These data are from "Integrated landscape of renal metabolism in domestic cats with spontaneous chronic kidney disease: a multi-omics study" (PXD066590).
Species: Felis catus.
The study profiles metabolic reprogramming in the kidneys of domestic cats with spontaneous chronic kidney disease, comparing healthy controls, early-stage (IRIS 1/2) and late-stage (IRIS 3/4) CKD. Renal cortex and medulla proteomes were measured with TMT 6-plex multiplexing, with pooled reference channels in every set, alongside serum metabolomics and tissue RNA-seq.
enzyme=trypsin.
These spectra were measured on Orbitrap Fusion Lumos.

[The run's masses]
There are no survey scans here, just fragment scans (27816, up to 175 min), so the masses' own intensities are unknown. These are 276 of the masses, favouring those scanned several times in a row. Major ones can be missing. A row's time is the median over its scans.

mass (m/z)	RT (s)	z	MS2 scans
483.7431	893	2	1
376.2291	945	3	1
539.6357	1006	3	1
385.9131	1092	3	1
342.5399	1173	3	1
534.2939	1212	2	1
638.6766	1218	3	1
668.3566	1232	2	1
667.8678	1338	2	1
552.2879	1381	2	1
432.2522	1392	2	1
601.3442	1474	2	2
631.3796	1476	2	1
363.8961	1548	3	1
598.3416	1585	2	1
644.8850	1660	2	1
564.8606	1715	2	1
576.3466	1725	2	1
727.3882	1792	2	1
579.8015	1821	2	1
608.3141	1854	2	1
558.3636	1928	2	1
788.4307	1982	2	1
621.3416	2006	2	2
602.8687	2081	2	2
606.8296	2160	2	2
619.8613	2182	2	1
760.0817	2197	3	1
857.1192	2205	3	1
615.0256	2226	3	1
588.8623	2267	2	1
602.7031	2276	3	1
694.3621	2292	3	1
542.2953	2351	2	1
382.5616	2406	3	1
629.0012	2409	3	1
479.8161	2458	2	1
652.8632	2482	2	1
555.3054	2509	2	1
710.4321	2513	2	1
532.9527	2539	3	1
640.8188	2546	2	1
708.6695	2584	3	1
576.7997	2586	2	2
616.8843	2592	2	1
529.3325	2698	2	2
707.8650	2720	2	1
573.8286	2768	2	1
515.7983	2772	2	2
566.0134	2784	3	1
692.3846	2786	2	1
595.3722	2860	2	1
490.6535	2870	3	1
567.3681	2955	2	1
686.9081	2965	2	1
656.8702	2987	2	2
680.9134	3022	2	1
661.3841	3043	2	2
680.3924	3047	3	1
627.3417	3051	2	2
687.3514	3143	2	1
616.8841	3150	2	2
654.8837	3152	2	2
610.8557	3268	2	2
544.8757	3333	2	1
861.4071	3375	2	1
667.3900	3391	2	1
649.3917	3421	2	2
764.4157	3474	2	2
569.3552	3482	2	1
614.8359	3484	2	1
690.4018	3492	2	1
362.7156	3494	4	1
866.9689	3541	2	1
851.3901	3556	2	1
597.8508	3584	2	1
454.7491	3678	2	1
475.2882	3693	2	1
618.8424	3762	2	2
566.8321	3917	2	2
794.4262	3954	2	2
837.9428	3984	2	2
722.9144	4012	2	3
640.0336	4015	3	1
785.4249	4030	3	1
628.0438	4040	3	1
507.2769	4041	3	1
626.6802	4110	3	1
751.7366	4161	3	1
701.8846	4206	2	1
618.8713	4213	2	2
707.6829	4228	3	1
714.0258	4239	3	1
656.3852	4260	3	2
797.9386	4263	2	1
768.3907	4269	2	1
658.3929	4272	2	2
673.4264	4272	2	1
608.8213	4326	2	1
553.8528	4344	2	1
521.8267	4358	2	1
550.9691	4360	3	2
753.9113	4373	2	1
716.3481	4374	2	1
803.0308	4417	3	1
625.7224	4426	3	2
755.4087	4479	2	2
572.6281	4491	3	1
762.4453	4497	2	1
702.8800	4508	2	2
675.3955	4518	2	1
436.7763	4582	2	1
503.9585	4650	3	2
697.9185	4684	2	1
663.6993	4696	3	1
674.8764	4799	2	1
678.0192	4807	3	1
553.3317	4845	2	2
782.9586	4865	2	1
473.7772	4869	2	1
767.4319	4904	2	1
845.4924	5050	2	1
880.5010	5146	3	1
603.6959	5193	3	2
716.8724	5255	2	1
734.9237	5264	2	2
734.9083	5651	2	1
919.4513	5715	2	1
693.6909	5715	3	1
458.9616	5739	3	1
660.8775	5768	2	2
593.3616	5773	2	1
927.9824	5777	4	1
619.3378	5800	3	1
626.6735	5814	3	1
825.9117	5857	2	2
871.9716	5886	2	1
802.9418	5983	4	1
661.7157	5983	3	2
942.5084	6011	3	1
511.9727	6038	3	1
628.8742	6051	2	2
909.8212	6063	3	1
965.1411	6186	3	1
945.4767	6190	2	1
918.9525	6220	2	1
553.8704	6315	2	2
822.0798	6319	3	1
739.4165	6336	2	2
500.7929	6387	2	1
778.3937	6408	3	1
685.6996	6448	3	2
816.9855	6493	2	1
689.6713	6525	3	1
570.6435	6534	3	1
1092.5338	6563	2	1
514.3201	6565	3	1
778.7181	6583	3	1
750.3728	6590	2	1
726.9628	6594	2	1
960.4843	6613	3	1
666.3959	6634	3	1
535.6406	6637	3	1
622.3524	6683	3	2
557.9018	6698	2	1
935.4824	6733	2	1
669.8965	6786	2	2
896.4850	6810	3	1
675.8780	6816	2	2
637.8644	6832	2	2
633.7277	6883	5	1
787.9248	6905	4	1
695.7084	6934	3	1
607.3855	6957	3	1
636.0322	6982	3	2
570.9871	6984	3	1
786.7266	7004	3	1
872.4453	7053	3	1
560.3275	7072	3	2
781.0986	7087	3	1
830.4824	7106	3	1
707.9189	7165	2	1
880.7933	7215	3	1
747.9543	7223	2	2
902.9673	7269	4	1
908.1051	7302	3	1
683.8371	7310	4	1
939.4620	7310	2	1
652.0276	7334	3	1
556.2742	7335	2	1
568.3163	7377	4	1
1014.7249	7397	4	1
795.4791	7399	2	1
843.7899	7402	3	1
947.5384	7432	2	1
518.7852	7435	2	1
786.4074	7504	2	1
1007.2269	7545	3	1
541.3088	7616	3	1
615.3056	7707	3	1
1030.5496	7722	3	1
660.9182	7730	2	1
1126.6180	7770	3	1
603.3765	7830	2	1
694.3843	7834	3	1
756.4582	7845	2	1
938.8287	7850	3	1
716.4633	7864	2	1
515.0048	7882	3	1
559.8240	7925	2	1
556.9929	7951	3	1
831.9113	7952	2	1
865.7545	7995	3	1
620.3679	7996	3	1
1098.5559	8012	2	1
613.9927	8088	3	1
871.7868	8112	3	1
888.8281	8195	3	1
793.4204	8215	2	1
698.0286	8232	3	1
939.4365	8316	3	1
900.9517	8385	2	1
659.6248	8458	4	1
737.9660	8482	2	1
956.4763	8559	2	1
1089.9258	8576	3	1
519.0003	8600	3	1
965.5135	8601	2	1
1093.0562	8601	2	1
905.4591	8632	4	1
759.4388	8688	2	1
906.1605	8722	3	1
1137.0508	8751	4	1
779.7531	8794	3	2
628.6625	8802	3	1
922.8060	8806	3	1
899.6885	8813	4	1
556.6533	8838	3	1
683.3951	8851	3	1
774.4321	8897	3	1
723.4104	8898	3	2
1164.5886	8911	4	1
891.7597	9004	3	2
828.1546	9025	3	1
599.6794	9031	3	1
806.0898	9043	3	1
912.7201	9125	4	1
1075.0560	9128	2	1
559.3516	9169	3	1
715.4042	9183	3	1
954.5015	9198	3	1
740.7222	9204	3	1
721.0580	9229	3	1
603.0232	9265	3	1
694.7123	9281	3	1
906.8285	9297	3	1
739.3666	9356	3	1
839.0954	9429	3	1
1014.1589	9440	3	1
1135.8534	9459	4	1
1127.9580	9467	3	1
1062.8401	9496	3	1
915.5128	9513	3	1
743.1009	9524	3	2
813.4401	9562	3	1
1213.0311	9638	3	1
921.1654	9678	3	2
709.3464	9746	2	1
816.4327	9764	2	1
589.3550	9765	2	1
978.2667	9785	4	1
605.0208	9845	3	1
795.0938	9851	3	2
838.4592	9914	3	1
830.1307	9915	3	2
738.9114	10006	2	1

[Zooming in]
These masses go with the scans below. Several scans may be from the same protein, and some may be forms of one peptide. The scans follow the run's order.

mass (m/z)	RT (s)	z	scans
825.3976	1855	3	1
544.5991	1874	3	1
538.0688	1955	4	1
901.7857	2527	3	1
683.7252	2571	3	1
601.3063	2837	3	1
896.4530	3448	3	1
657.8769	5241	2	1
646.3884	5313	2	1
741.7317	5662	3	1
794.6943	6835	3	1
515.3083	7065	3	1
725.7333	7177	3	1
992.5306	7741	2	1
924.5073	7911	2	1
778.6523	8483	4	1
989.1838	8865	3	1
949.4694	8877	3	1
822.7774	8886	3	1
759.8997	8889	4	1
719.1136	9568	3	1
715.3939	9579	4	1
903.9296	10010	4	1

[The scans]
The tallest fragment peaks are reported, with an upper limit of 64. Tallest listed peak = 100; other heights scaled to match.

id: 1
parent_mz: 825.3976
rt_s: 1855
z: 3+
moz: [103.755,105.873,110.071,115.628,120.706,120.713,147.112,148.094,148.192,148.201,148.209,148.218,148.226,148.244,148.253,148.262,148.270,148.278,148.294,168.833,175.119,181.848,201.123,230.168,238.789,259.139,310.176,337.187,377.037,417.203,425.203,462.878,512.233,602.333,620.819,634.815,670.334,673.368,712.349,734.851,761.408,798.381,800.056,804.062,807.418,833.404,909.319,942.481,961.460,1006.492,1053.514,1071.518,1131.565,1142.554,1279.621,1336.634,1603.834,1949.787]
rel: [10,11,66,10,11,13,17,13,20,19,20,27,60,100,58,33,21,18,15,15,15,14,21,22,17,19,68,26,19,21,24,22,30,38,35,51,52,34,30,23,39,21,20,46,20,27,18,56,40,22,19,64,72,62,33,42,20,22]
Fragment assignments: 175.119 [y1+ +R], 602.333 [b3+ +K(+229.16)ED], 673.368 [b4+ +A], 337.187 [b4++], 833.404 [b5+ +C(+57.02)], 417.203 [b5++], 961.460 [b6+ +Q], 1131.565 [b8+ +LG], 634.815 [b9++ +H], 670.334 [b10++ +A], 734.851 [b11++ +E], 259.139 [y2-NH3+], 942.481 [y9-CH4SO+], 1071.518 [y10-CH4SO+], 1142.554 [y11-CH4SO+], 1279.621 [y12-CH4SO+], 1336.634 [y13-CH4SO+], 804.062 [precursor-CH4SO+++], 110.071 [Imm-H], 230.168 [whole tag]
Leading candidate: K(+229.16)EDAC(+57.02)QLGHAEGPC(+57.02)LGM(+15.99)VTR, probability 0.65 or (+229.16)-KEDAC(+57.02)QLGHAEGPC(+57.02)LGM(+15.99)VTR, probability 0.25
Localization is not certain.

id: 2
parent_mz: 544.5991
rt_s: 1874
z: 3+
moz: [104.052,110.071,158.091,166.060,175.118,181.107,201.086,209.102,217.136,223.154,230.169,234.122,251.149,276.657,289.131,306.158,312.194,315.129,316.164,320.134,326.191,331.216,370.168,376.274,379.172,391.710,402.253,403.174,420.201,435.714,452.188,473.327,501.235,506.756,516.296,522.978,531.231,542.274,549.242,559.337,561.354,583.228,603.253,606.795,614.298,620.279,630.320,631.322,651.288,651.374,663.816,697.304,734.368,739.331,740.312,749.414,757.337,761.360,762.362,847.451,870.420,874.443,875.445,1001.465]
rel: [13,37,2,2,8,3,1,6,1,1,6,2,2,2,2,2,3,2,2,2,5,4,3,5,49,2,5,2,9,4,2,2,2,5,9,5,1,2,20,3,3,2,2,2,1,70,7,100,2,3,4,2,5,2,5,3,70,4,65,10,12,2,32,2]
Fragment assignments: 175.118 [y1+ +R], 306.158 [y2+ +M], 420.201 [y3+ +N], 549.242 [y4+ +E], 620.279 [y5+ +A], 757.337 [y6+ +H], 379.172 [y6++], 870.420 [y7+ +I], 435.714 [y7++], 1001.465 [y8+ +M], 501.235 [y8++], 651.288 [y11++ +AND], 331.216 [b1+ +(+229.16)-T], 402.253 [b2+ +A], 516.296 [b3+ +N], 631.322 [b4+ +D], 762.362 [b5+ +M], 875.445 [b6+ +I], 506.756 [b7++ +H], 542.274 [b8++ +A], 606.795 [b9++ +E], 663.816 [b10++ +N], 158.091 [y1-NH3+], 289.131 [y2-NH3+], 403.174 [y3-NH3+], 531.231 [y4-H2O+], 603.253 [y5-NH3+], 739.331 [y6-H2O+], 740.312 [y6-NH3+], 370.168 [y6-H2O++], 614.298 [b4-NH3+], 734.368 [a5+], 847.451 [a6+], 181.107 [internal HA-CO], 201.086 [internal AE], 209.102 [internal HA], 223.154 [internal IH-CO], 251.149 [internal IH], 315.129 [internal AEN], 452.188 [internal HAEN], 104.052 [Imm-M], 110.071 [Imm-H], 230.169 [whole tag]
Leading candidate: (+229.16)-TANDMIHAENMR, probability 0.99

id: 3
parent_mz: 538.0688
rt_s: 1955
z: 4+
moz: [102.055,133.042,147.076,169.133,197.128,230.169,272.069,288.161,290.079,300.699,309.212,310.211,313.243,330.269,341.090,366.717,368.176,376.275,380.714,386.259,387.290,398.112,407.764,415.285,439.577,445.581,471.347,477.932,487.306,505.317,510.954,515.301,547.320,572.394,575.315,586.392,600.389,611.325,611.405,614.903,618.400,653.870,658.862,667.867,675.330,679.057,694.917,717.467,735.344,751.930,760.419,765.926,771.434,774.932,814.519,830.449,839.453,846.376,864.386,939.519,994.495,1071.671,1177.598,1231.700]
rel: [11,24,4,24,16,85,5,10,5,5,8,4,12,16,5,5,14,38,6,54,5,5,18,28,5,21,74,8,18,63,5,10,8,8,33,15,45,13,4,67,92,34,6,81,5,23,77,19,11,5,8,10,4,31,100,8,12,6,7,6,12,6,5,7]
Fragment assignments: none
Leading candidate: not identified

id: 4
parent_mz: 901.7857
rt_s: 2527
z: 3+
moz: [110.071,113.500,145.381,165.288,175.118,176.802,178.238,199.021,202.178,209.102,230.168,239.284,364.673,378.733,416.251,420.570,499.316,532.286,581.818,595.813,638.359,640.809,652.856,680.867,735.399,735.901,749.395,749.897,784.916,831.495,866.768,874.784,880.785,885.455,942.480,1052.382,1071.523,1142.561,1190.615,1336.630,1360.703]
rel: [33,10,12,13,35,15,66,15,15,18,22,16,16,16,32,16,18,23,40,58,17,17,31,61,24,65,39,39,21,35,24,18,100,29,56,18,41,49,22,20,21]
Fragment assignments: 175.118 [y1+ +R], 831.495 [b3+ +(+229.16)-K(+229.16)ED], 416.251 [b3++], 1190.615 [b6+ +AC(+57.02)Q], 595.813 [b6++], 680.867 [b8++ +LG], 749.395 [b9++ +H], 784.916 [b10++ +A], 885.455 [y8-CH4SO+], 942.480 [y9-CH4SO+], 1071.523 [y10-CH4SO+], 1142.561 [y11-CH4SO+], 1336.630 [y13-CH4SO+], 110.071 [Imm-H], 230.168 [whole tag], 749.897 [b9++ isotope]
Leading candidate: (+229.16)-K(+229.16)EDAC(+57.02)QLGHAEGPC(+57.02)LGM(+15.99)VTR, probability 0.90

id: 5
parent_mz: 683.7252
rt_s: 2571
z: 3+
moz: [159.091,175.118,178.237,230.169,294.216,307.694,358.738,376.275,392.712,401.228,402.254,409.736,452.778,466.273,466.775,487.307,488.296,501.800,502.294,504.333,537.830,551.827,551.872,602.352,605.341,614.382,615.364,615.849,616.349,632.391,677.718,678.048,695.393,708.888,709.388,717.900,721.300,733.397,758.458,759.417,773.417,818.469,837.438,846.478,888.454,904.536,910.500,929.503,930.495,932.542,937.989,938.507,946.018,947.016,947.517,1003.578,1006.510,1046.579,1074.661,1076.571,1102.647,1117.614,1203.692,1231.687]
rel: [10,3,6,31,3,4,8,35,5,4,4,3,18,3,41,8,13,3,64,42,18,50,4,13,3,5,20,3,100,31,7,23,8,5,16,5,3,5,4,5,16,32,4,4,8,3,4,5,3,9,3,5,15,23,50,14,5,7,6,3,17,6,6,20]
Fragment assignments: 376.275 [y1+ +K(+229.16)], 504.333 [y2+ +Q], 632.391 [y3+ +Q], 818.469 [y4+ +W], 409.736 [y4++], 947.517 [y5+ +E], 1046.579 [y6+ +V], 1117.614 [y7+ +A], 294.216 [b1++ +(+229.16)-K(+229.16)], 358.738 [b2++ +E], 402.254 [b3++ +S], 932.542 [b4+ +E], 466.775 [b4++], 1003.578 [b5+ +A], 502.294 [b5++], 1102.647 [b6+ +V], 551.827 [b6++], 1231.687 [b7+ +E], 616.349 [b7++], 709.388 [b8++ +W], 773.417 [b9++ +Q], 837.438 [b10++ +Q], 487.307 [y2-NH3+], 614.382 [y3-H2O+], 615.364 [y3-NH3+], 401.228 [y4-NH3++], 929.503 [y5-H2O+], 1203.692 [a7+], 677.718 [precursor-H2O+++], 678.048 [precursor-NH3+++], 159.091 [Imm-W], 230.169 [whole tag]
Leading candidate: (+229.16)-K(+229.16)ESEAVEWQQK(+229.16), probability 0.99

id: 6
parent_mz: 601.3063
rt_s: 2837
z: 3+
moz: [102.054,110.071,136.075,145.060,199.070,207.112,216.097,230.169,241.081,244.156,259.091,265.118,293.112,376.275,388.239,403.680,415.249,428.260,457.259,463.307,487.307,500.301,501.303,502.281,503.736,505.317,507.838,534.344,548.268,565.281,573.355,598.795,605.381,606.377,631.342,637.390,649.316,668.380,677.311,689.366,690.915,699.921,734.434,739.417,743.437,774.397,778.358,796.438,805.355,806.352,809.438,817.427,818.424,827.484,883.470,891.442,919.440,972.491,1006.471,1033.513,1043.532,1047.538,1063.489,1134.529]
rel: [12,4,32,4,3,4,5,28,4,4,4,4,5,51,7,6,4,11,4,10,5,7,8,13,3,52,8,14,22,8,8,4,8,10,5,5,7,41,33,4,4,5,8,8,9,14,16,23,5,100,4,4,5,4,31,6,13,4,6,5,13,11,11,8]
Fragment assignments: 376.275 [y1+ +K(+229.16)], 505.317 [y2+ +E], 668.380 [y3+ +Y], 739.417 [y4+ +A], 796.438 [y5+ +G], 883.470 [y6+ +S], 388.239 [b2+ +(+229.16)-GT], 548.268 [b3+ +C(+57.02)], 677.311 [b4+ +E], 806.352 [b5+ +E], 919.440 [b6+ +I], 1006.471 [b7+ +S], 1063.489 [b8+ +G], 1134.529 [b9+ +A], 487.307 [y2-H2O+], 244.156 [y2-H2O++], 649.316 [a4+], 778.358 [a5+], 891.442 [a6+], 145.060 [internal SG], 216.097 [internal SGA], 241.081 [internal EE-H2O], 259.091 [internal EE], 265.118 [internal YE-CO], 293.112 [internal YE], 102.054 [Imm-E], 136.075 [Imm-Y], 230.169 [whole tag]
Leading candidate: (+229.16)-GTC(+57.02)EEISGAYEK(+229.16), probability 0.99

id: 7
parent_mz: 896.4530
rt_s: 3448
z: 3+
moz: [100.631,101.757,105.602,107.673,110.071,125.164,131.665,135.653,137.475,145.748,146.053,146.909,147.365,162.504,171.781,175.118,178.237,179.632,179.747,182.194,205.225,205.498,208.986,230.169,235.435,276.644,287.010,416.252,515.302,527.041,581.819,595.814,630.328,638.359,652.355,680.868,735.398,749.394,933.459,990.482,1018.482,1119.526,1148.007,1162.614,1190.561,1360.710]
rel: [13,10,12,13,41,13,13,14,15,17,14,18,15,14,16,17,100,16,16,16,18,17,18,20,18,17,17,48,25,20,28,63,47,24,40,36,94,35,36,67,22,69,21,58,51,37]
Compared with scan 4, the neutral mass is about 16.00 Da lighter. Shared peaks include that scan's b3++, b6++, b8++, b9++ and y1+.
Fragment assignments: 175.118 [y1+ +R], 933.459 [y8+], 990.482 [y9+ +G], 1119.526 [y10+ +E], 1190.561 [y11+ +A], 416.252 [b3++ +(+229.16)-K(+229.16)ED], 595.814 [b6++ +AC(+57.02)Q], 652.355 [b7++ +L], 680.868 [b8++ +G], 749.394 [b9++ +H], 110.071 [Imm-H], 230.169 [whole tag]
Leading candidate: (+229.16)-K(+229.16)EDAC(+57.02)QLGHAEGPC(+57.02)LGMVTR, probability 0.90

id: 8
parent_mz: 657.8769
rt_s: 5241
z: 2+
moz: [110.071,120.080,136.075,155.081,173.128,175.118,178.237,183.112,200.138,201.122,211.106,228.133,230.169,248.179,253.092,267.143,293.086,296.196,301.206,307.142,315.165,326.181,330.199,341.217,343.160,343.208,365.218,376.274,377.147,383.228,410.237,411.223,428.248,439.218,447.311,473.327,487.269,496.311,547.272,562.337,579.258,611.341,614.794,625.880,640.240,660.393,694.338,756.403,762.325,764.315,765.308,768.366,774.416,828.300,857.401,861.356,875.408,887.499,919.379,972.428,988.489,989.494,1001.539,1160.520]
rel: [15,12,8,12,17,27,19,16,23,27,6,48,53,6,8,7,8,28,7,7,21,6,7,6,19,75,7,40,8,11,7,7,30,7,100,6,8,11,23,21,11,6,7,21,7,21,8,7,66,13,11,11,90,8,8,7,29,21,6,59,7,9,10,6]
Fragment assignments: 376.274 [y1+ +K(+229.16)], 447.311 [y2+ +A], 562.337 [y3+ +D], 774.416 [y5+ +DP], 887.499 [y6+ +I], 1001.539 [y7+ +N], 201.122 [b2+ +LS], 428.248 [b4+ +LN], 756.403 [y5-H2O+], 183.112 [b2-H2O+], 296.196 [b3-H2O+], 410.237 [b4-H2O+], 411.223 [b4-NH3+], 173.128 [a2+], 315.165 [internal SLN], 341.217 [internal LNI], 343.160 [internal NID], 230.169 [whole tag]
Leading candidate: LSLNIDPDAK(+229.16), probability 0.99

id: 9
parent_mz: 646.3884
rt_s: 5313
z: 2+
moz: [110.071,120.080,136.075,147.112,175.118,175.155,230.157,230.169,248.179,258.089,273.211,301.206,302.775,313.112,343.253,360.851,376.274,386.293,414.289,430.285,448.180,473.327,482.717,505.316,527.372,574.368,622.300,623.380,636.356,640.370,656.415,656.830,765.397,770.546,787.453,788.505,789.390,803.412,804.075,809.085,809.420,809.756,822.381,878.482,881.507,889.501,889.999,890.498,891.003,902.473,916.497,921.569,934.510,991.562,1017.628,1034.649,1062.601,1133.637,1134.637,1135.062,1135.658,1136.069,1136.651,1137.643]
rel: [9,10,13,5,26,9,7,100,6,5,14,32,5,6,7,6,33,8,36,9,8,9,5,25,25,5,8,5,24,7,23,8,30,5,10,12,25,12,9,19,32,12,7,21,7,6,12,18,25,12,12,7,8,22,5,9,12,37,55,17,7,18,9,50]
Fragment assignments: 376.274 [y1+ +K(+229.16)], 505.316 [y2+ +E], 636.356 [y3+ +M], 765.397 [y4+ +E], 878.482 [y5+ +I], 991.562 [y6+ +L], 301.206 [b1+ +(+229.16)-A], 414.289 [b2+ +L], 527.372 [b3+ +I], 656.415 [b4+ +E], 787.453 [b5+ +M], 916.497 [b6+ +E], 273.211 [a1+], 386.293 [a2+], 230.169 [whole tag]
Leading candidate: (+229.16)-ALIEMEK(+229.16), probability 0.99

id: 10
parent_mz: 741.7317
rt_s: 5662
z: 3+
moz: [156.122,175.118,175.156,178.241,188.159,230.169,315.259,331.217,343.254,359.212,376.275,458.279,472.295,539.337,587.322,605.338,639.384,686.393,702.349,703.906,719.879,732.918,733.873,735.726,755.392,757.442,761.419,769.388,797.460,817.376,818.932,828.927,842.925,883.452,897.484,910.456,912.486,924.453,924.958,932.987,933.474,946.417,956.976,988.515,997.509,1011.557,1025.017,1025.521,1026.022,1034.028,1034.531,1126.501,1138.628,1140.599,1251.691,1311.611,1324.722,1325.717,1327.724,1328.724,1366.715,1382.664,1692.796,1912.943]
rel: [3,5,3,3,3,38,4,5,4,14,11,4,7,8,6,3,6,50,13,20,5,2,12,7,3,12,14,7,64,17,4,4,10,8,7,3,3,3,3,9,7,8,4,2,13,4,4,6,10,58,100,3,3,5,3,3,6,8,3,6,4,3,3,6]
Fragment assignments: 376.275 [y1+ +K(+229.16)], 539.337 [y2+ +Y], 757.442 [y4+ +AF], 639.384 [y6++ +YK(+229.16)], 703.906 [y7++ +E], 761.419 [y8++ +D], 818.932 [y9++ +D], 883.452 [y10++ +E], 932.987 [y11++ +V], 359.212 [b1+ +(+229.16)-E], 458.279 [b2+ +V], 587.322 [b3+ +E], 702.349 [b4+ +D], 817.376 [b5+ +D], 946.417 [b6+ +E], 733.873 [b8++ +YK(+229.16)], 769.388 [b9++ +A], 842.925 [b10++ +F], 924.453 [b11++ +Y], 331.217 [a1+], 735.726 [precursor-H2O+++], 230.169 [whole tag], 924.958 [b11++ isotope]
Leading candidate: (+229.16)-EVEDDEYK(+229.16)AFYK(+229.16), probability 0.99

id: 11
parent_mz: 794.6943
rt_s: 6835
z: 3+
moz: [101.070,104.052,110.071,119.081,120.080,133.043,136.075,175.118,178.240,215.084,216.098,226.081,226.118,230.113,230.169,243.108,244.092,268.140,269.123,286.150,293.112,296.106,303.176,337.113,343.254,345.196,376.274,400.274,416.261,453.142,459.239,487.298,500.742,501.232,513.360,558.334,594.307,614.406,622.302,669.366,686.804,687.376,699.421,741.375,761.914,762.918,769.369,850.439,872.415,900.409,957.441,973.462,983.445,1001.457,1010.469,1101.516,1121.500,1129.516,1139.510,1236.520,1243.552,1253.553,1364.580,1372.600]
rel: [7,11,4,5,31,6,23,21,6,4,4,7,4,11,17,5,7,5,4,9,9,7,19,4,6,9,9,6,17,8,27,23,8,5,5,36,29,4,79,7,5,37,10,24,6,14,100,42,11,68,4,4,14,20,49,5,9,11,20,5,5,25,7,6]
Fragment assignments: 175.118 [y1+ +R], 303.176 [y2+ +Q], 416.261 [y3+ +I], 487.298 [y4+ +A], 558.334 [y5+ +A], 687.376 [y6+ +E], 850.439 [y7+ +Y], 1010.469 [y8+ +C(+57.02)], 1139.510 [y9+ +E], 1253.553 [y10+ +N], 345.196 [b1+ +(+229.16)-D], 459.239 [b2+ +N], 622.302 [b3+ +Y], 769.369 [b4+ +F], 900.409 [b5+ +M], 1001.457 [b6+ +T], 1129.516 [b7+ +Q], 1243.552 [b8+ +N], 1372.600 [b9+ +E], 286.150 [y2-NH3+], 669.366 [y6-H2O+], 1121.500 [y9-H2O+], 1236.520 [y10-NH3+], 1364.580 [y11-NH3+], 983.445 [b6-H2O+], 594.307 [a3+], 741.375 [a4+], 872.415 [a5+], 973.462 [a6+], 1101.516 [a7+], 216.098 [internal NE-CO], 226.081 [internal NE-H2O], 230.113 [internal TQ], 243.108 [internal QN], 244.092 [internal NE], 293.112 [internal YE], 453.142 [internal EC(+57.02)Y], 101.070 [Imm-Q], 104.052 [Imm-M], 120.080 [Imm-F], 133.043 [Imm-C(cam)], 136.075 [Imm-Y], 230.169 [whole tag]
Leading candidate: (+229.16)-DNYFMTQNEC(+57.02)YEAAIQR, probability 0.99

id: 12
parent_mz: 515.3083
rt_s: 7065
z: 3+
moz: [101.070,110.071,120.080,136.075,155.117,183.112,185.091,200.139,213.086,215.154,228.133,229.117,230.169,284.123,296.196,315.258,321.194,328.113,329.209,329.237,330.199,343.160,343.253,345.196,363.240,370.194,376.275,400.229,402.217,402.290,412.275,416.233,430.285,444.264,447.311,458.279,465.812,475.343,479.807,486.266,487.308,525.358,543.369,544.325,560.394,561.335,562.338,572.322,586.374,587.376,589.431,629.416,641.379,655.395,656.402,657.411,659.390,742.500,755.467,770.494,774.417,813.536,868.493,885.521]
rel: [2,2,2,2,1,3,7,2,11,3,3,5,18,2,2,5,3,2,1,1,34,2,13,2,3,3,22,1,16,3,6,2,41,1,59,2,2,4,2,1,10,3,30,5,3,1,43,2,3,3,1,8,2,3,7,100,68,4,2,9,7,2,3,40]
Compared with scan 8, this peptide measures about 229.16 Da heavier. Recurring here: that scan's y1+, y2+, y3+ and y5+. Shifted by that mass: scan 8's b2+ to 430.285, b4+ to 657.411.
Fragment assignments: 376.275 [y1+ +K(+229.16)], 447.311 [y2+ +A], 562.338 [y3+ +D], 659.390 [y4+ +P], 330.199 [y4++], 774.417 [y5+ +D], 343.253 [b1+ +(+229.16)-L], 430.285 [b2+ +S], 543.369 [b3+ +L], 657.411 [b4+ +N], 770.494 [b5+ +I], 885.521 [b6+ +D], 544.325 [y3-H2O+], 641.379 [y4-H2O+], 321.194 [y4-H2O++], 412.275 [b2-H2O+], 525.358 [b3-H2O+], 868.493 [b6-NH3+], 315.258 [a1+], 402.290 [a2+], 629.416 [a4+], 742.500 [a5+], 185.091 [internal DP-CO], 200.139 [internal LN-CO], 213.086 [internal DP], 228.133 [internal LN], 229.117 [internal ID], 284.123 [internal PDA], 328.113 [internal DPD], 343.160 [internal NID], 230.169 [whole tag]
Leading candidate: (+229.16)-LSLNIDPDAK(+229.16), probability 0.99

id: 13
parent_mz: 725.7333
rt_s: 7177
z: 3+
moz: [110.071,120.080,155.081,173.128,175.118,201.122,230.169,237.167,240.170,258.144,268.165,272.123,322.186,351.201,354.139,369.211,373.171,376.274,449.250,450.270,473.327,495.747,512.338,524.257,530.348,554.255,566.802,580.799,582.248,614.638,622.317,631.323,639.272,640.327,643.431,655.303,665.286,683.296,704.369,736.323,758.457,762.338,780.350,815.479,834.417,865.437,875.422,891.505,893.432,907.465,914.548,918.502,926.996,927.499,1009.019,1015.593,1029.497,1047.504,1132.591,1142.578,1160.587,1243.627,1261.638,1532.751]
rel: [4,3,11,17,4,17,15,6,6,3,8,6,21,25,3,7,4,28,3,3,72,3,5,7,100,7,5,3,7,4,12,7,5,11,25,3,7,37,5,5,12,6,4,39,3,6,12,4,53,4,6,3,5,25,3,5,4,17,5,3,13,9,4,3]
Fragment assignments: 376.274 [y1+ +K(+229.16)], 473.327 [y2+ +P], 237.167 [y2++], 530.348 [y3+ +G], 643.431 [y4+ +I], 758.457 [y5+ +D], 815.479 [y6+ +G], 914.548 [y7+ +V], 1015.593 [y8+ +T], 201.122 [b2+ +SL], 582.248 [b5+ +EDH], 683.296 [b6+ +T], 780.350 [b7+ +P], 893.432 [b8+ +L], 495.747 [b9++ +P], 1047.504 [b10+ +G], 524.257 [b10++], 1160.587 [b11+ +I], 580.799 [b11++], 1261.638 [b12+ +T], 631.323 [b12++], 1532.751 [b15+ +VGD], 512.338 [y3-H2O+], 665.286 [b6-H2O+], 762.338 [b7-H2O+], 875.422 [b8-H2O+], 1029.497 [b10-H2O+], 1142.578 [b11-H2O+], 1243.627 [b12-H2O+], 622.317 [b12-H2O++], 173.128 [a2+], 554.255 [a5+], 655.303 [a6+], 865.437 [a8+], 1132.591 [a11+], 155.081 [internal PG], 258.144 [internal TVG], 268.165 [internal LPG], 272.123 [internal VGD], 354.139 [internal DHT], 369.211 [internal PGIT], 373.171 [internal TVGD], 449.250 [internal HTPL], 110.071 [Imm-H], 230.169 [whole tag]
Leading candidate: SLEDHTPLPGITVGDIGPK(+229.16), probability 0.99

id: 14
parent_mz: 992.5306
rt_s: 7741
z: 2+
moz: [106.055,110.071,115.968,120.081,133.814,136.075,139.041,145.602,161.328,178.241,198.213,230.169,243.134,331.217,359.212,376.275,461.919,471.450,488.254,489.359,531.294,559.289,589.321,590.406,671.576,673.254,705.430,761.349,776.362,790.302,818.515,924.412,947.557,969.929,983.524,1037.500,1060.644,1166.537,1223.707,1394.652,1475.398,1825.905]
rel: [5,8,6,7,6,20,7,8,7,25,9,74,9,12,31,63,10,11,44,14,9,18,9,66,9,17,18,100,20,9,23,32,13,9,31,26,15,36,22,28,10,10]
Fragment assignments: 376.275 [y1+ +K(+229.16)], 489.359 [y2+ +I], 590.406 [y3+ +T], 705.430 [y4+ +D], 818.515 [y5+ +L], 947.557 [y6+ +E], 1060.644 [y7+ +L], 1223.707 [y8+ +Y], 359.212 [b1+ +(+229.16)-E], 488.254 [b2+ +E], 559.289 [b3+ +A], 761.349 [b5+ +SD], 924.412 [b6+ +Y], 1037.500 [b7+ +L], 1166.537 [b8+ +E], 1394.652 [b10+ +LD], 331.217 [a1+], 531.294 [a3+], 983.524 [precursor-H2O++], 243.134 [internal LE], 136.075 [Imm-Y], 230.169 [whole tag]
Leading candidate: (+229.16)-EEASDYLELDTIK(+229.16), probability 0.99

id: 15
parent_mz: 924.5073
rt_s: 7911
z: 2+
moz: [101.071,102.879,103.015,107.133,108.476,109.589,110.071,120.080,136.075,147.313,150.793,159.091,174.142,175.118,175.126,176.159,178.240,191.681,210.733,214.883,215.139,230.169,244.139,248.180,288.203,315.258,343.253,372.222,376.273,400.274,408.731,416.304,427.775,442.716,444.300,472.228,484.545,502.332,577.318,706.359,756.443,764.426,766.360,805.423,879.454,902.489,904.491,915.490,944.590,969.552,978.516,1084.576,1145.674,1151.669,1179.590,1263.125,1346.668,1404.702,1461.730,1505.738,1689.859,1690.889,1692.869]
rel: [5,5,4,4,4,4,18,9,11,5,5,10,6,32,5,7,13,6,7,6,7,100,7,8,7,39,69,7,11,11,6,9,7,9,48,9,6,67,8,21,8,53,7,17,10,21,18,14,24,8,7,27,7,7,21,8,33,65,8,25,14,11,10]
Fragment assignments: 175.118 [y1+ +R], 288.203 [y2+ +L], 502.332 [y4+ +LT], 764.426 [y6+ +FD], 879.454 [y7+ +D], 978.516 [y8+ +V], 1179.590 [y10+ +SN], 1404.702 [y12+ +PQ], 1505.738 [y13+ +T], 343.253 [b1+ +(+229.16)-I], 444.300 [b2+ +T], 756.443 [b5+ +PQS], 969.552 [b7+ +NV], 1084.576 [b8+ +D], 1346.668 [b10+ +FD], 372.222 [y3-NH3+], 315.258 [a1+], 416.304 [a2+], 915.490 [precursor-H2O++], 215.139 [internal LT], 101.071 [Imm-Q], 120.080 [Imm-F], 230.169 [whole tag]
Leading candidate: (+229.16)-ITPQSNVDFDLTLR, probability 0.99

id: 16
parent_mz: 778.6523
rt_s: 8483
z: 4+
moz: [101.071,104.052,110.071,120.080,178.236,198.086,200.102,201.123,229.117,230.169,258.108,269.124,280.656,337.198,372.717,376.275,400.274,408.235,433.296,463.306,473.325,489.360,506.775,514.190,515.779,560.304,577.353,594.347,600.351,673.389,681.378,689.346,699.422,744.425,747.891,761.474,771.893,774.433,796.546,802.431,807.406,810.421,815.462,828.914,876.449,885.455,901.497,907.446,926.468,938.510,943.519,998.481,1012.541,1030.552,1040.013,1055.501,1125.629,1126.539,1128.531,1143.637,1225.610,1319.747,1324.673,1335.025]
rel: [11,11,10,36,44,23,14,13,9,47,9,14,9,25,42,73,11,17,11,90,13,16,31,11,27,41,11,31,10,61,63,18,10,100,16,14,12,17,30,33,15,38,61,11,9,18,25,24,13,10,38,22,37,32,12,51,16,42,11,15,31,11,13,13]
Fragment assignments: 376.275 [y1+ +K(+229.16)], 463.306 [y2+ +S], 594.347 [y3+ +M], 681.378 [y4+ +S], 810.421 [y5+ +E], 998.481 [y7+ +GM], 1055.501 [y8+ +G], 1126.539 [y9+ +A], 1225.610 [y10+ +V], 1324.673 [y11+ +V], 400.274 [b2+ +(+229.16)-AV], 560.304 [b3+ +C(+57.02)], 673.389 [b4+ +L], 744.425 [b5+ +A], 815.462 [b6+ +A], 943.519 [b7+ +Q], 1030.552 [b8+ +S], 1143.637 [b9+ +I], 1012.541 [b8-H2O+], 1125.629 [b9-H2O+], 200.102 [internal AQ], 201.123 [internal SI], 101.071 [Imm-Q], 104.052 [Imm-M], 230.169 [whole tag]
Leading candidate: (+229.16)-AVC(+57.02)LAAQSIGTGDSNIVVAGGMESMSK(+229.16), probability 0.99

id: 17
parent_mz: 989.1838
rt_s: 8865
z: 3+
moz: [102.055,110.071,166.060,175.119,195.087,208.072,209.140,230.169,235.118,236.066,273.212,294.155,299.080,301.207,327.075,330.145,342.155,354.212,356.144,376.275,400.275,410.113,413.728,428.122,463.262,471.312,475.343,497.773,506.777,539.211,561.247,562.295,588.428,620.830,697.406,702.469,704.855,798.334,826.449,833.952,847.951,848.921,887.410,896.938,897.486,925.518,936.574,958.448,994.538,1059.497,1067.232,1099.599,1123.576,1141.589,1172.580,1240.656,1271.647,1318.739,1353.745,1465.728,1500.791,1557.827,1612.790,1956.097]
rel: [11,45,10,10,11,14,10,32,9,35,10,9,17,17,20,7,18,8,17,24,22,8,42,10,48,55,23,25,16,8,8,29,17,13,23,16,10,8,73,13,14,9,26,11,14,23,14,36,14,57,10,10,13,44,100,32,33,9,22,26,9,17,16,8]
Fragment assignments: 175.119 [y1+ +R], 887.410 [y8+], 958.448 [y9+ +A], 1059.497 [y10+ +T], 1172.580 [y11+ +L], 1271.647 [y12+ +V], 704.855 [y13++ +H], 1465.728 [y14+ +G], 1612.790 [y15+ +F], 301.207 [b1+ +(+229.16)-A], 400.275 [b2+ +V], 471.312 [b3+ +A], 697.406 [b5+ +PE], 826.449 [b6+ +E], 925.518 [b7+ +V], 1141.589 [b9+ +SE], 1240.656 [b10+ +V], 1353.745 [b11+ +I], 1557.827 [b13+ +FG], 847.951 [b14++ +H], 897.486 [b15++ +V], 354.212 [y3-NH3+], 994.538 [b8-H2O+], 1123.576 [b9-H2O+], 273.212 [a1+], 195.087 [internal GH], 294.155 [internal GHV], 342.155 [internal FGH], 356.144 [internal PEE], 102.055 [Imm-E], 110.071 [Imm-H], 230.169 [whole tag]
Leading candidate: (+229.16)-AVAPEEVSEVIFGHVLTAGC(+57.02)GQNPVR, probability 0.99

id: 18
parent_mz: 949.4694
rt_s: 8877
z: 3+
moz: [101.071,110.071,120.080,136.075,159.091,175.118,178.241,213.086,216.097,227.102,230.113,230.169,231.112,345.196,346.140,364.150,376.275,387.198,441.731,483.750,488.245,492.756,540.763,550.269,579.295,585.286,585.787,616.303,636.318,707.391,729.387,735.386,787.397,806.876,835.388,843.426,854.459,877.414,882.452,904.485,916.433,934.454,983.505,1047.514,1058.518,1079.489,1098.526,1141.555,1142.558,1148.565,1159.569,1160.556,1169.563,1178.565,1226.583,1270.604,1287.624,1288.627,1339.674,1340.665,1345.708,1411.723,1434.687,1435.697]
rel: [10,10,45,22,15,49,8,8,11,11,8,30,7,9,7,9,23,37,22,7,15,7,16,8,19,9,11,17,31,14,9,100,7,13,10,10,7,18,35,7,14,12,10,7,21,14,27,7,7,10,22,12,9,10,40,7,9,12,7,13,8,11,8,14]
Fragment assignments: none
Leading candidate: unknown

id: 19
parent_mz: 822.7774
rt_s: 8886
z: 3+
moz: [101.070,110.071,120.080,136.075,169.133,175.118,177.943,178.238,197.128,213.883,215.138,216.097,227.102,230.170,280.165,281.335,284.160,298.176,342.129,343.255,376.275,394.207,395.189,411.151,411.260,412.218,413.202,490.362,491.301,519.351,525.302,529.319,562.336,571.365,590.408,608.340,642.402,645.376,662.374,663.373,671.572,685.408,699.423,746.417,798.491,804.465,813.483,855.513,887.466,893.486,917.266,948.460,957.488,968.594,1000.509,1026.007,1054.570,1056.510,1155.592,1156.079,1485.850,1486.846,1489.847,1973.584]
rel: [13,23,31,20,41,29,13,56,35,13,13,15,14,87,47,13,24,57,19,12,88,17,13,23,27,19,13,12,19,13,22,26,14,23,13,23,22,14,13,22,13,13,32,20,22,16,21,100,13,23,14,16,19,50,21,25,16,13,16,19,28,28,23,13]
Fragment assignments: 376.275 [y1+ +K(+229.16)], 491.301 [y2+ +D], 562.336 [y3+ +A], 957.488 [y6+ +FTM(+15.99)], 1054.570 [y18++], 529.319 [b3+ +(+229.16)-EVA], 642.402 [b4+ +L], 699.423 [b5+ +G], 798.491 [b6+ +V], 855.513 [b7+ +G], 968.594 [b8+ +I], 645.376 [y4-CH4SO+], 893.486 [y6-CH4SO+], 342.129 [internal PED], 120.080 [Imm-F], 230.170 [whole tag]
Leading candidate: (+229.16)-EVALGVGIPEDSIFTM(+15.99)ADK(+229.16), probability 0.99

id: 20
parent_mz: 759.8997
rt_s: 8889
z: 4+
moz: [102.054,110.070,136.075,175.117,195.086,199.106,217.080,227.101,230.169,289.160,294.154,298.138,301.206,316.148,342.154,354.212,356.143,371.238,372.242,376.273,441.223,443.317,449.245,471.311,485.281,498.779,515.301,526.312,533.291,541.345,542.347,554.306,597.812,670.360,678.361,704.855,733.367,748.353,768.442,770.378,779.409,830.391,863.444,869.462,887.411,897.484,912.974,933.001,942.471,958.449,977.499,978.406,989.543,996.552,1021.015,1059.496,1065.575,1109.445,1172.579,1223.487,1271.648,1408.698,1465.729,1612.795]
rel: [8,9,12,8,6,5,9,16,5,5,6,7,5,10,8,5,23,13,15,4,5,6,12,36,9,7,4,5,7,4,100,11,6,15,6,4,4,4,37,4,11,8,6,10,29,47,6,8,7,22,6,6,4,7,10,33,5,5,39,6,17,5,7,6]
Relative to scan 17, the neutral mass is about 71.04 Da heavier. Shared peaks include scan 17's y8+, y9+, y10+, y11+, y12+, y13++, y14+ and y15+. Moved by the same mass: scan 17's b2+ to 471.311 (b3+ here), b3+ to 542.347 (b4+ here), b5+ to 768.442 (b6+ here), b6+ to 897.484 (b7+ here), b7+ to 996.552 (b8+ here).
Fragment assignments: 175.117 [y1+ +R], 371.238 [y3+ +PV], 485.281 [y4+ +N], 670.360 [y6+ +GQ], 830.391 [y7+ +C(+57.02)], 887.411 [y8+ +G], 958.449 [y9+ +A], 1059.496 [y10+ +T], 1172.579 [y11+ +L], 1271.648 [y12+ +V], 1408.698 [y13+ +H], 704.855 [y13++], 1465.729 [y14+ +G], 733.367 [y14++], 1612.795 [y15+ +F], 863.444 [y16++ +I], 912.974 [y17++ +V], 977.499 [y18++ +E], 1021.015 [y19++ +S], 301.206 [b1+ +(+229.16)-A], 372.242 [b2+ +A], 471.311 [b3+ +V], 542.347 [b4+ +A], 768.442 [b6+ +PE], 897.484 [b7+ +E], 996.552 [b8+ +V], 933.001 [b16++], 989.543 [b17++ +L], 354.212 [y3-NH3+], 1065.575 [b9-H2O+], 443.317 [a3+], 195.086 [internal GH], 199.106 [internal PE-CO], 217.080 [internal SE], 227.101 [internal PE], 294.154 [internal GHV], 298.138 [internal APE], 316.148 [internal EVS], 342.154 [internal FGH], 356.143 [internal PEE], 441.223 [internal FGHV], 102.054 [Imm-E], 110.070 [Imm-H], 230.169 [whole tag]
Leading candidate: (+229.16)-AAVAPEEVSEVIFGHVLTAGC(+57.02)GQNPVR, probability 0.99

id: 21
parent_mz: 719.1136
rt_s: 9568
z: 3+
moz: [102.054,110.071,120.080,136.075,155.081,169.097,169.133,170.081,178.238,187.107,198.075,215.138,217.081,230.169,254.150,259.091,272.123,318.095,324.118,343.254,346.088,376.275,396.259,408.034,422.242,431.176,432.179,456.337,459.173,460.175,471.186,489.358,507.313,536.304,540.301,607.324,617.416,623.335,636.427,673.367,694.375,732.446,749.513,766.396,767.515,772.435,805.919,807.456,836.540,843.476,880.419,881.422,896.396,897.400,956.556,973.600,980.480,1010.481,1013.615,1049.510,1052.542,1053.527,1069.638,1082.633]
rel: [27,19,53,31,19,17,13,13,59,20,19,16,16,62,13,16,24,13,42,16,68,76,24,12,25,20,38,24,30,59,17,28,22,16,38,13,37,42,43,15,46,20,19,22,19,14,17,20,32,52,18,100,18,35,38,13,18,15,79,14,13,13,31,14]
Fragment assignments: 376.275 [y1+ +K(+229.16)], 489.358 [y2+ +L], 636.427 [y3+ +F], 749.513 [y4+ +L], 836.540 [y5+ +S], 973.600 [y6+ +H], 673.367 [b5+], 772.435 [b6+ +V], 843.476 [b7+ +A], 956.556 [b8+ +L], 1069.638 [b9+ +I], 102.054 [Imm-E], 110.071 [Imm-H], 120.080 [Imm-F], 230.169 [whole tag]
Leading candidate: (+229.16)-AVSGEVALIIHSLFLK(+229.16), probability 0.99

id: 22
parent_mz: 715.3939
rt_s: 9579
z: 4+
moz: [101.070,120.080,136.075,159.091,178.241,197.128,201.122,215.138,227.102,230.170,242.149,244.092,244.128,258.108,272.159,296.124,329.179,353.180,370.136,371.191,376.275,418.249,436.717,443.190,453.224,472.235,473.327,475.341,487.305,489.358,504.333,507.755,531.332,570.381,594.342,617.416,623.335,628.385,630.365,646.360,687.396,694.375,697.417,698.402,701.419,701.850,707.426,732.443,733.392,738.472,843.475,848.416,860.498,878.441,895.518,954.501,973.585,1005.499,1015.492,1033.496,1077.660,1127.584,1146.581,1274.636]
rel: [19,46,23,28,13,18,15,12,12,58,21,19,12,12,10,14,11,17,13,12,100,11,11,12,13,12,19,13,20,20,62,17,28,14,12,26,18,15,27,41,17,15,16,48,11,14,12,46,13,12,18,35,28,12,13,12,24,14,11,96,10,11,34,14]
Fragment assignments: 376.275 [y1+ +K(+229.16)], 504.333 [y2+ +Q], 617.416 [y3+ +L], 732.443 [y4+ +D], 860.498 [y5+ +Q], 973.585 [y6+ +L], 418.249 [b2+ +(+229.16)-ST], 531.332 [b3+ +L], 646.360 [b4+ +D], 733.392 [b5+ +S], 848.416 [b6+ +D], 1033.496 [b8+ +GQ], 1146.581 [b9+ +I], 1274.636 [b10+ +Q], 843.475 [y5-NH3+], 1015.492 [b8-H2O+], 1005.499 [a8+], 197.128 [internal TL-H2O], 215.138 [internal TL], 242.149 [internal QI], 244.092 [internal QD], 258.108 [internal QE], 353.180 [internal LQE-H2O], 371.191 [internal LQE], 101.070 [Imm-Q], 230.170 [whole tag]
Leading candidate: (+229.16)-STLDSDGQIQQLQEILQDLQK(+229.16), probability 0.99

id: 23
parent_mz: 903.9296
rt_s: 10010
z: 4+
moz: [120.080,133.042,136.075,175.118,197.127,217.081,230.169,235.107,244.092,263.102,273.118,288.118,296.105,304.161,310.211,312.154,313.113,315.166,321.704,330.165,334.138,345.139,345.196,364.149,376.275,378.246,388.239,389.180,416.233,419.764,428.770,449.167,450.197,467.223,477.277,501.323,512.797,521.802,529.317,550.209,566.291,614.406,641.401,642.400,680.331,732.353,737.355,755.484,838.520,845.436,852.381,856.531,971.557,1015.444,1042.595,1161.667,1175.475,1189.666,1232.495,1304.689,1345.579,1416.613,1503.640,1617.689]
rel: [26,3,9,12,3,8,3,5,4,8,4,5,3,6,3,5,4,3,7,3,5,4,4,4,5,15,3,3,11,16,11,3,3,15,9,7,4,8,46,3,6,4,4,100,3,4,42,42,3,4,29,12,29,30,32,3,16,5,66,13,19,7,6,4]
Fragment assignments: 175.118 [y1+ +R], 304.161 [y2+ +E], 467.223 [y3+ +Y], 566.291 [y4+ +V], 680.331 [y5+ +N], 737.355 [y6+ +G], 852.381 [y7+ +D], 1015.444 [y8+ +Y], 1175.475 [y9+ +C(+57.02)], 1232.495 [y10+ +G], 1345.579 [y11+ +L], 1416.613 [y12+ +A], 1503.640 [y13+ +S], 1617.689 [y14+ +N], 345.196 [b1+ +(+229.16)-D], 416.233 [b2+ +A], 529.317 [b3+ +I], 642.400 [b4+ +L], 755.484 [b5+ +L], 856.531 [b6+ +T], 971.557 [b7+ +D], 1042.595 [b8+ +A], 1189.666 [b9+ +F], 1304.689 [b10+ +D], 450.197 [y3-NH3+], 838.520 [b6-H2O+], 388.239 [a2+], 501.323 [a3+], 614.406 [a4+], 1161.667 [a9+], 217.081 [internal TD], 235.107 [internal FD-CO], 244.092 [internal DQ], 263.102 [internal FD], 273.118 [internal NSA], 288.118 [internal TDA], 312.154 [internal LTD-H2O], 315.166 [internal SLN], 330.165 [internal LTD], 334.138 [internal DAF], 345.139 [internal TDQ], 364.149 [internal DFT], 449.167 [internal DAFD], 120.080 [Imm-F], 133.042 [Imm-C(cam)], 136.075 [Imm-Y], 230.169 [whole tag]
Leading candidate: (+229.16)-DAILLTDAFDFTDQSLNSALGC(+57.02)YDGNVYER, probability 0.99

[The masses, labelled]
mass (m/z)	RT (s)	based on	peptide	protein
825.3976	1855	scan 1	K(+229.16)EDAC(+57.02)QLGHAEGPC(+57.02)LGM(+15.99)VTR (site uncertain)	AMBP
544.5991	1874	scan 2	(+229.16)-TANDMIHAENMR	MSN
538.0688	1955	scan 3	unassigned	-
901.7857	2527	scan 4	(+229.16)-K(+229.16)EDAC(+57.02)QLGHAEGPC(+57.02)LGM(+15.99)VTR	AMBP
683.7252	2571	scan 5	(+229.16)-K(+229.16)ESEAVEWQQK(+229.16)	MSN
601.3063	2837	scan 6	(+229.16)-GTC(+57.02)EEISGAYEK(+229.16)	AMBP
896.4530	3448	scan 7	(+229.16)-K(+229.16)EDAC(+57.02)QLGHAEGPC(+57.02)LGMVTR	AMBP
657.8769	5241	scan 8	LSLNIDPDAK(+229.16)	HSP90B1
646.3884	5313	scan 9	(+229.16)-ALIEMEK(+229.16)	NONO
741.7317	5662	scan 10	(+229.16)-EVEDDEYK(+229.16)AFYK(+229.16)	HSP90B1
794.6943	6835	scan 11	(+229.16)-DNYFMTQNEC(+57.02)YEAAIQR	ACOX2
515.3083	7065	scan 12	(+229.16)-LSLNIDPDAK(+229.16)	HSP90B1
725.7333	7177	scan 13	SLEDHTPLPGITVGDIGPK(+229.16)	ACOX2
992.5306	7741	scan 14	(+229.16)-EEASDYLELDTIK(+229.16)	HSP90B1
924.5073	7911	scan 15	(+229.16)-ITPQSNVDFDLTLR	METTL26
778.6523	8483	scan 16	(+229.16)-AVC(+57.02)LAAQSIGTGDSNIVVAGGMESMSK(+229.16)	HMGCLL1
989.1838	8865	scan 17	(+229.16)-AVAPEEVSEVIFGHVLTAGC(+57.02)GQNPVR	HMGCLL1
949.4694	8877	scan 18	unassigned	-
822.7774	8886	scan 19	(+229.16)-EVALGVGIPEDSIFTM(+15.99)ADK(+229.16)	AMBP
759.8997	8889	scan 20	(+229.16)-AAVAPEEVSEVIFGHVLTAGC(+57.02)GQNPVR	HMGCLL1
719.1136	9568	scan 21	(+229.16)-AVSGEVALIIHSLFLK(+229.16)	ACOX2
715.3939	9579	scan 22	(+229.16)-STLDSDGQIQQLQEILQDLQK(+229.16)	RAI14
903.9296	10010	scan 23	(+229.16)-DAILLTDAFDFTDQSLNSALGC(+57.02)YDGNVYER	ACOX2

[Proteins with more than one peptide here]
- Scans 1, 4, 6, 7 and 19: 3 peptides of Protein AMBP (AMBP, E1CJT2). These scans cover residues 89-100, 167-185 and 227-246 of its 352 residues.
- Scans 2 and 5: 2 peptides of FERM domain-containing protein (MSN, A0ABI7X2K5). These scans cover residues 514-524 and 615-626 of its 653 residues.
- Scans 8, 10, 12 and 14: 3 peptides of Histidine kinase/HSP90-like ATPase domain-containing protein (HSP90B1, A0ABI7Y6V5). These scans cover residues 169-181, 265-276 and 661-670 of its 720 residues.
- Scans 11, 13, 21 and 23: 4 peptides of Acyl-coenzyme A oxidase (ACOX2, A0ABI7YSE2). These scans cover residues 67-83, 109-124, 226-244 and 619-648 of its 681 residues.
- Scans 16, 17 and 20: 3 peptides of Acetyl-CoA acetyltransferase 2 (HMGCLL1, A0ABI7Z4M2). These scans cover residues 164-190 and 217-243 of its 516 residues.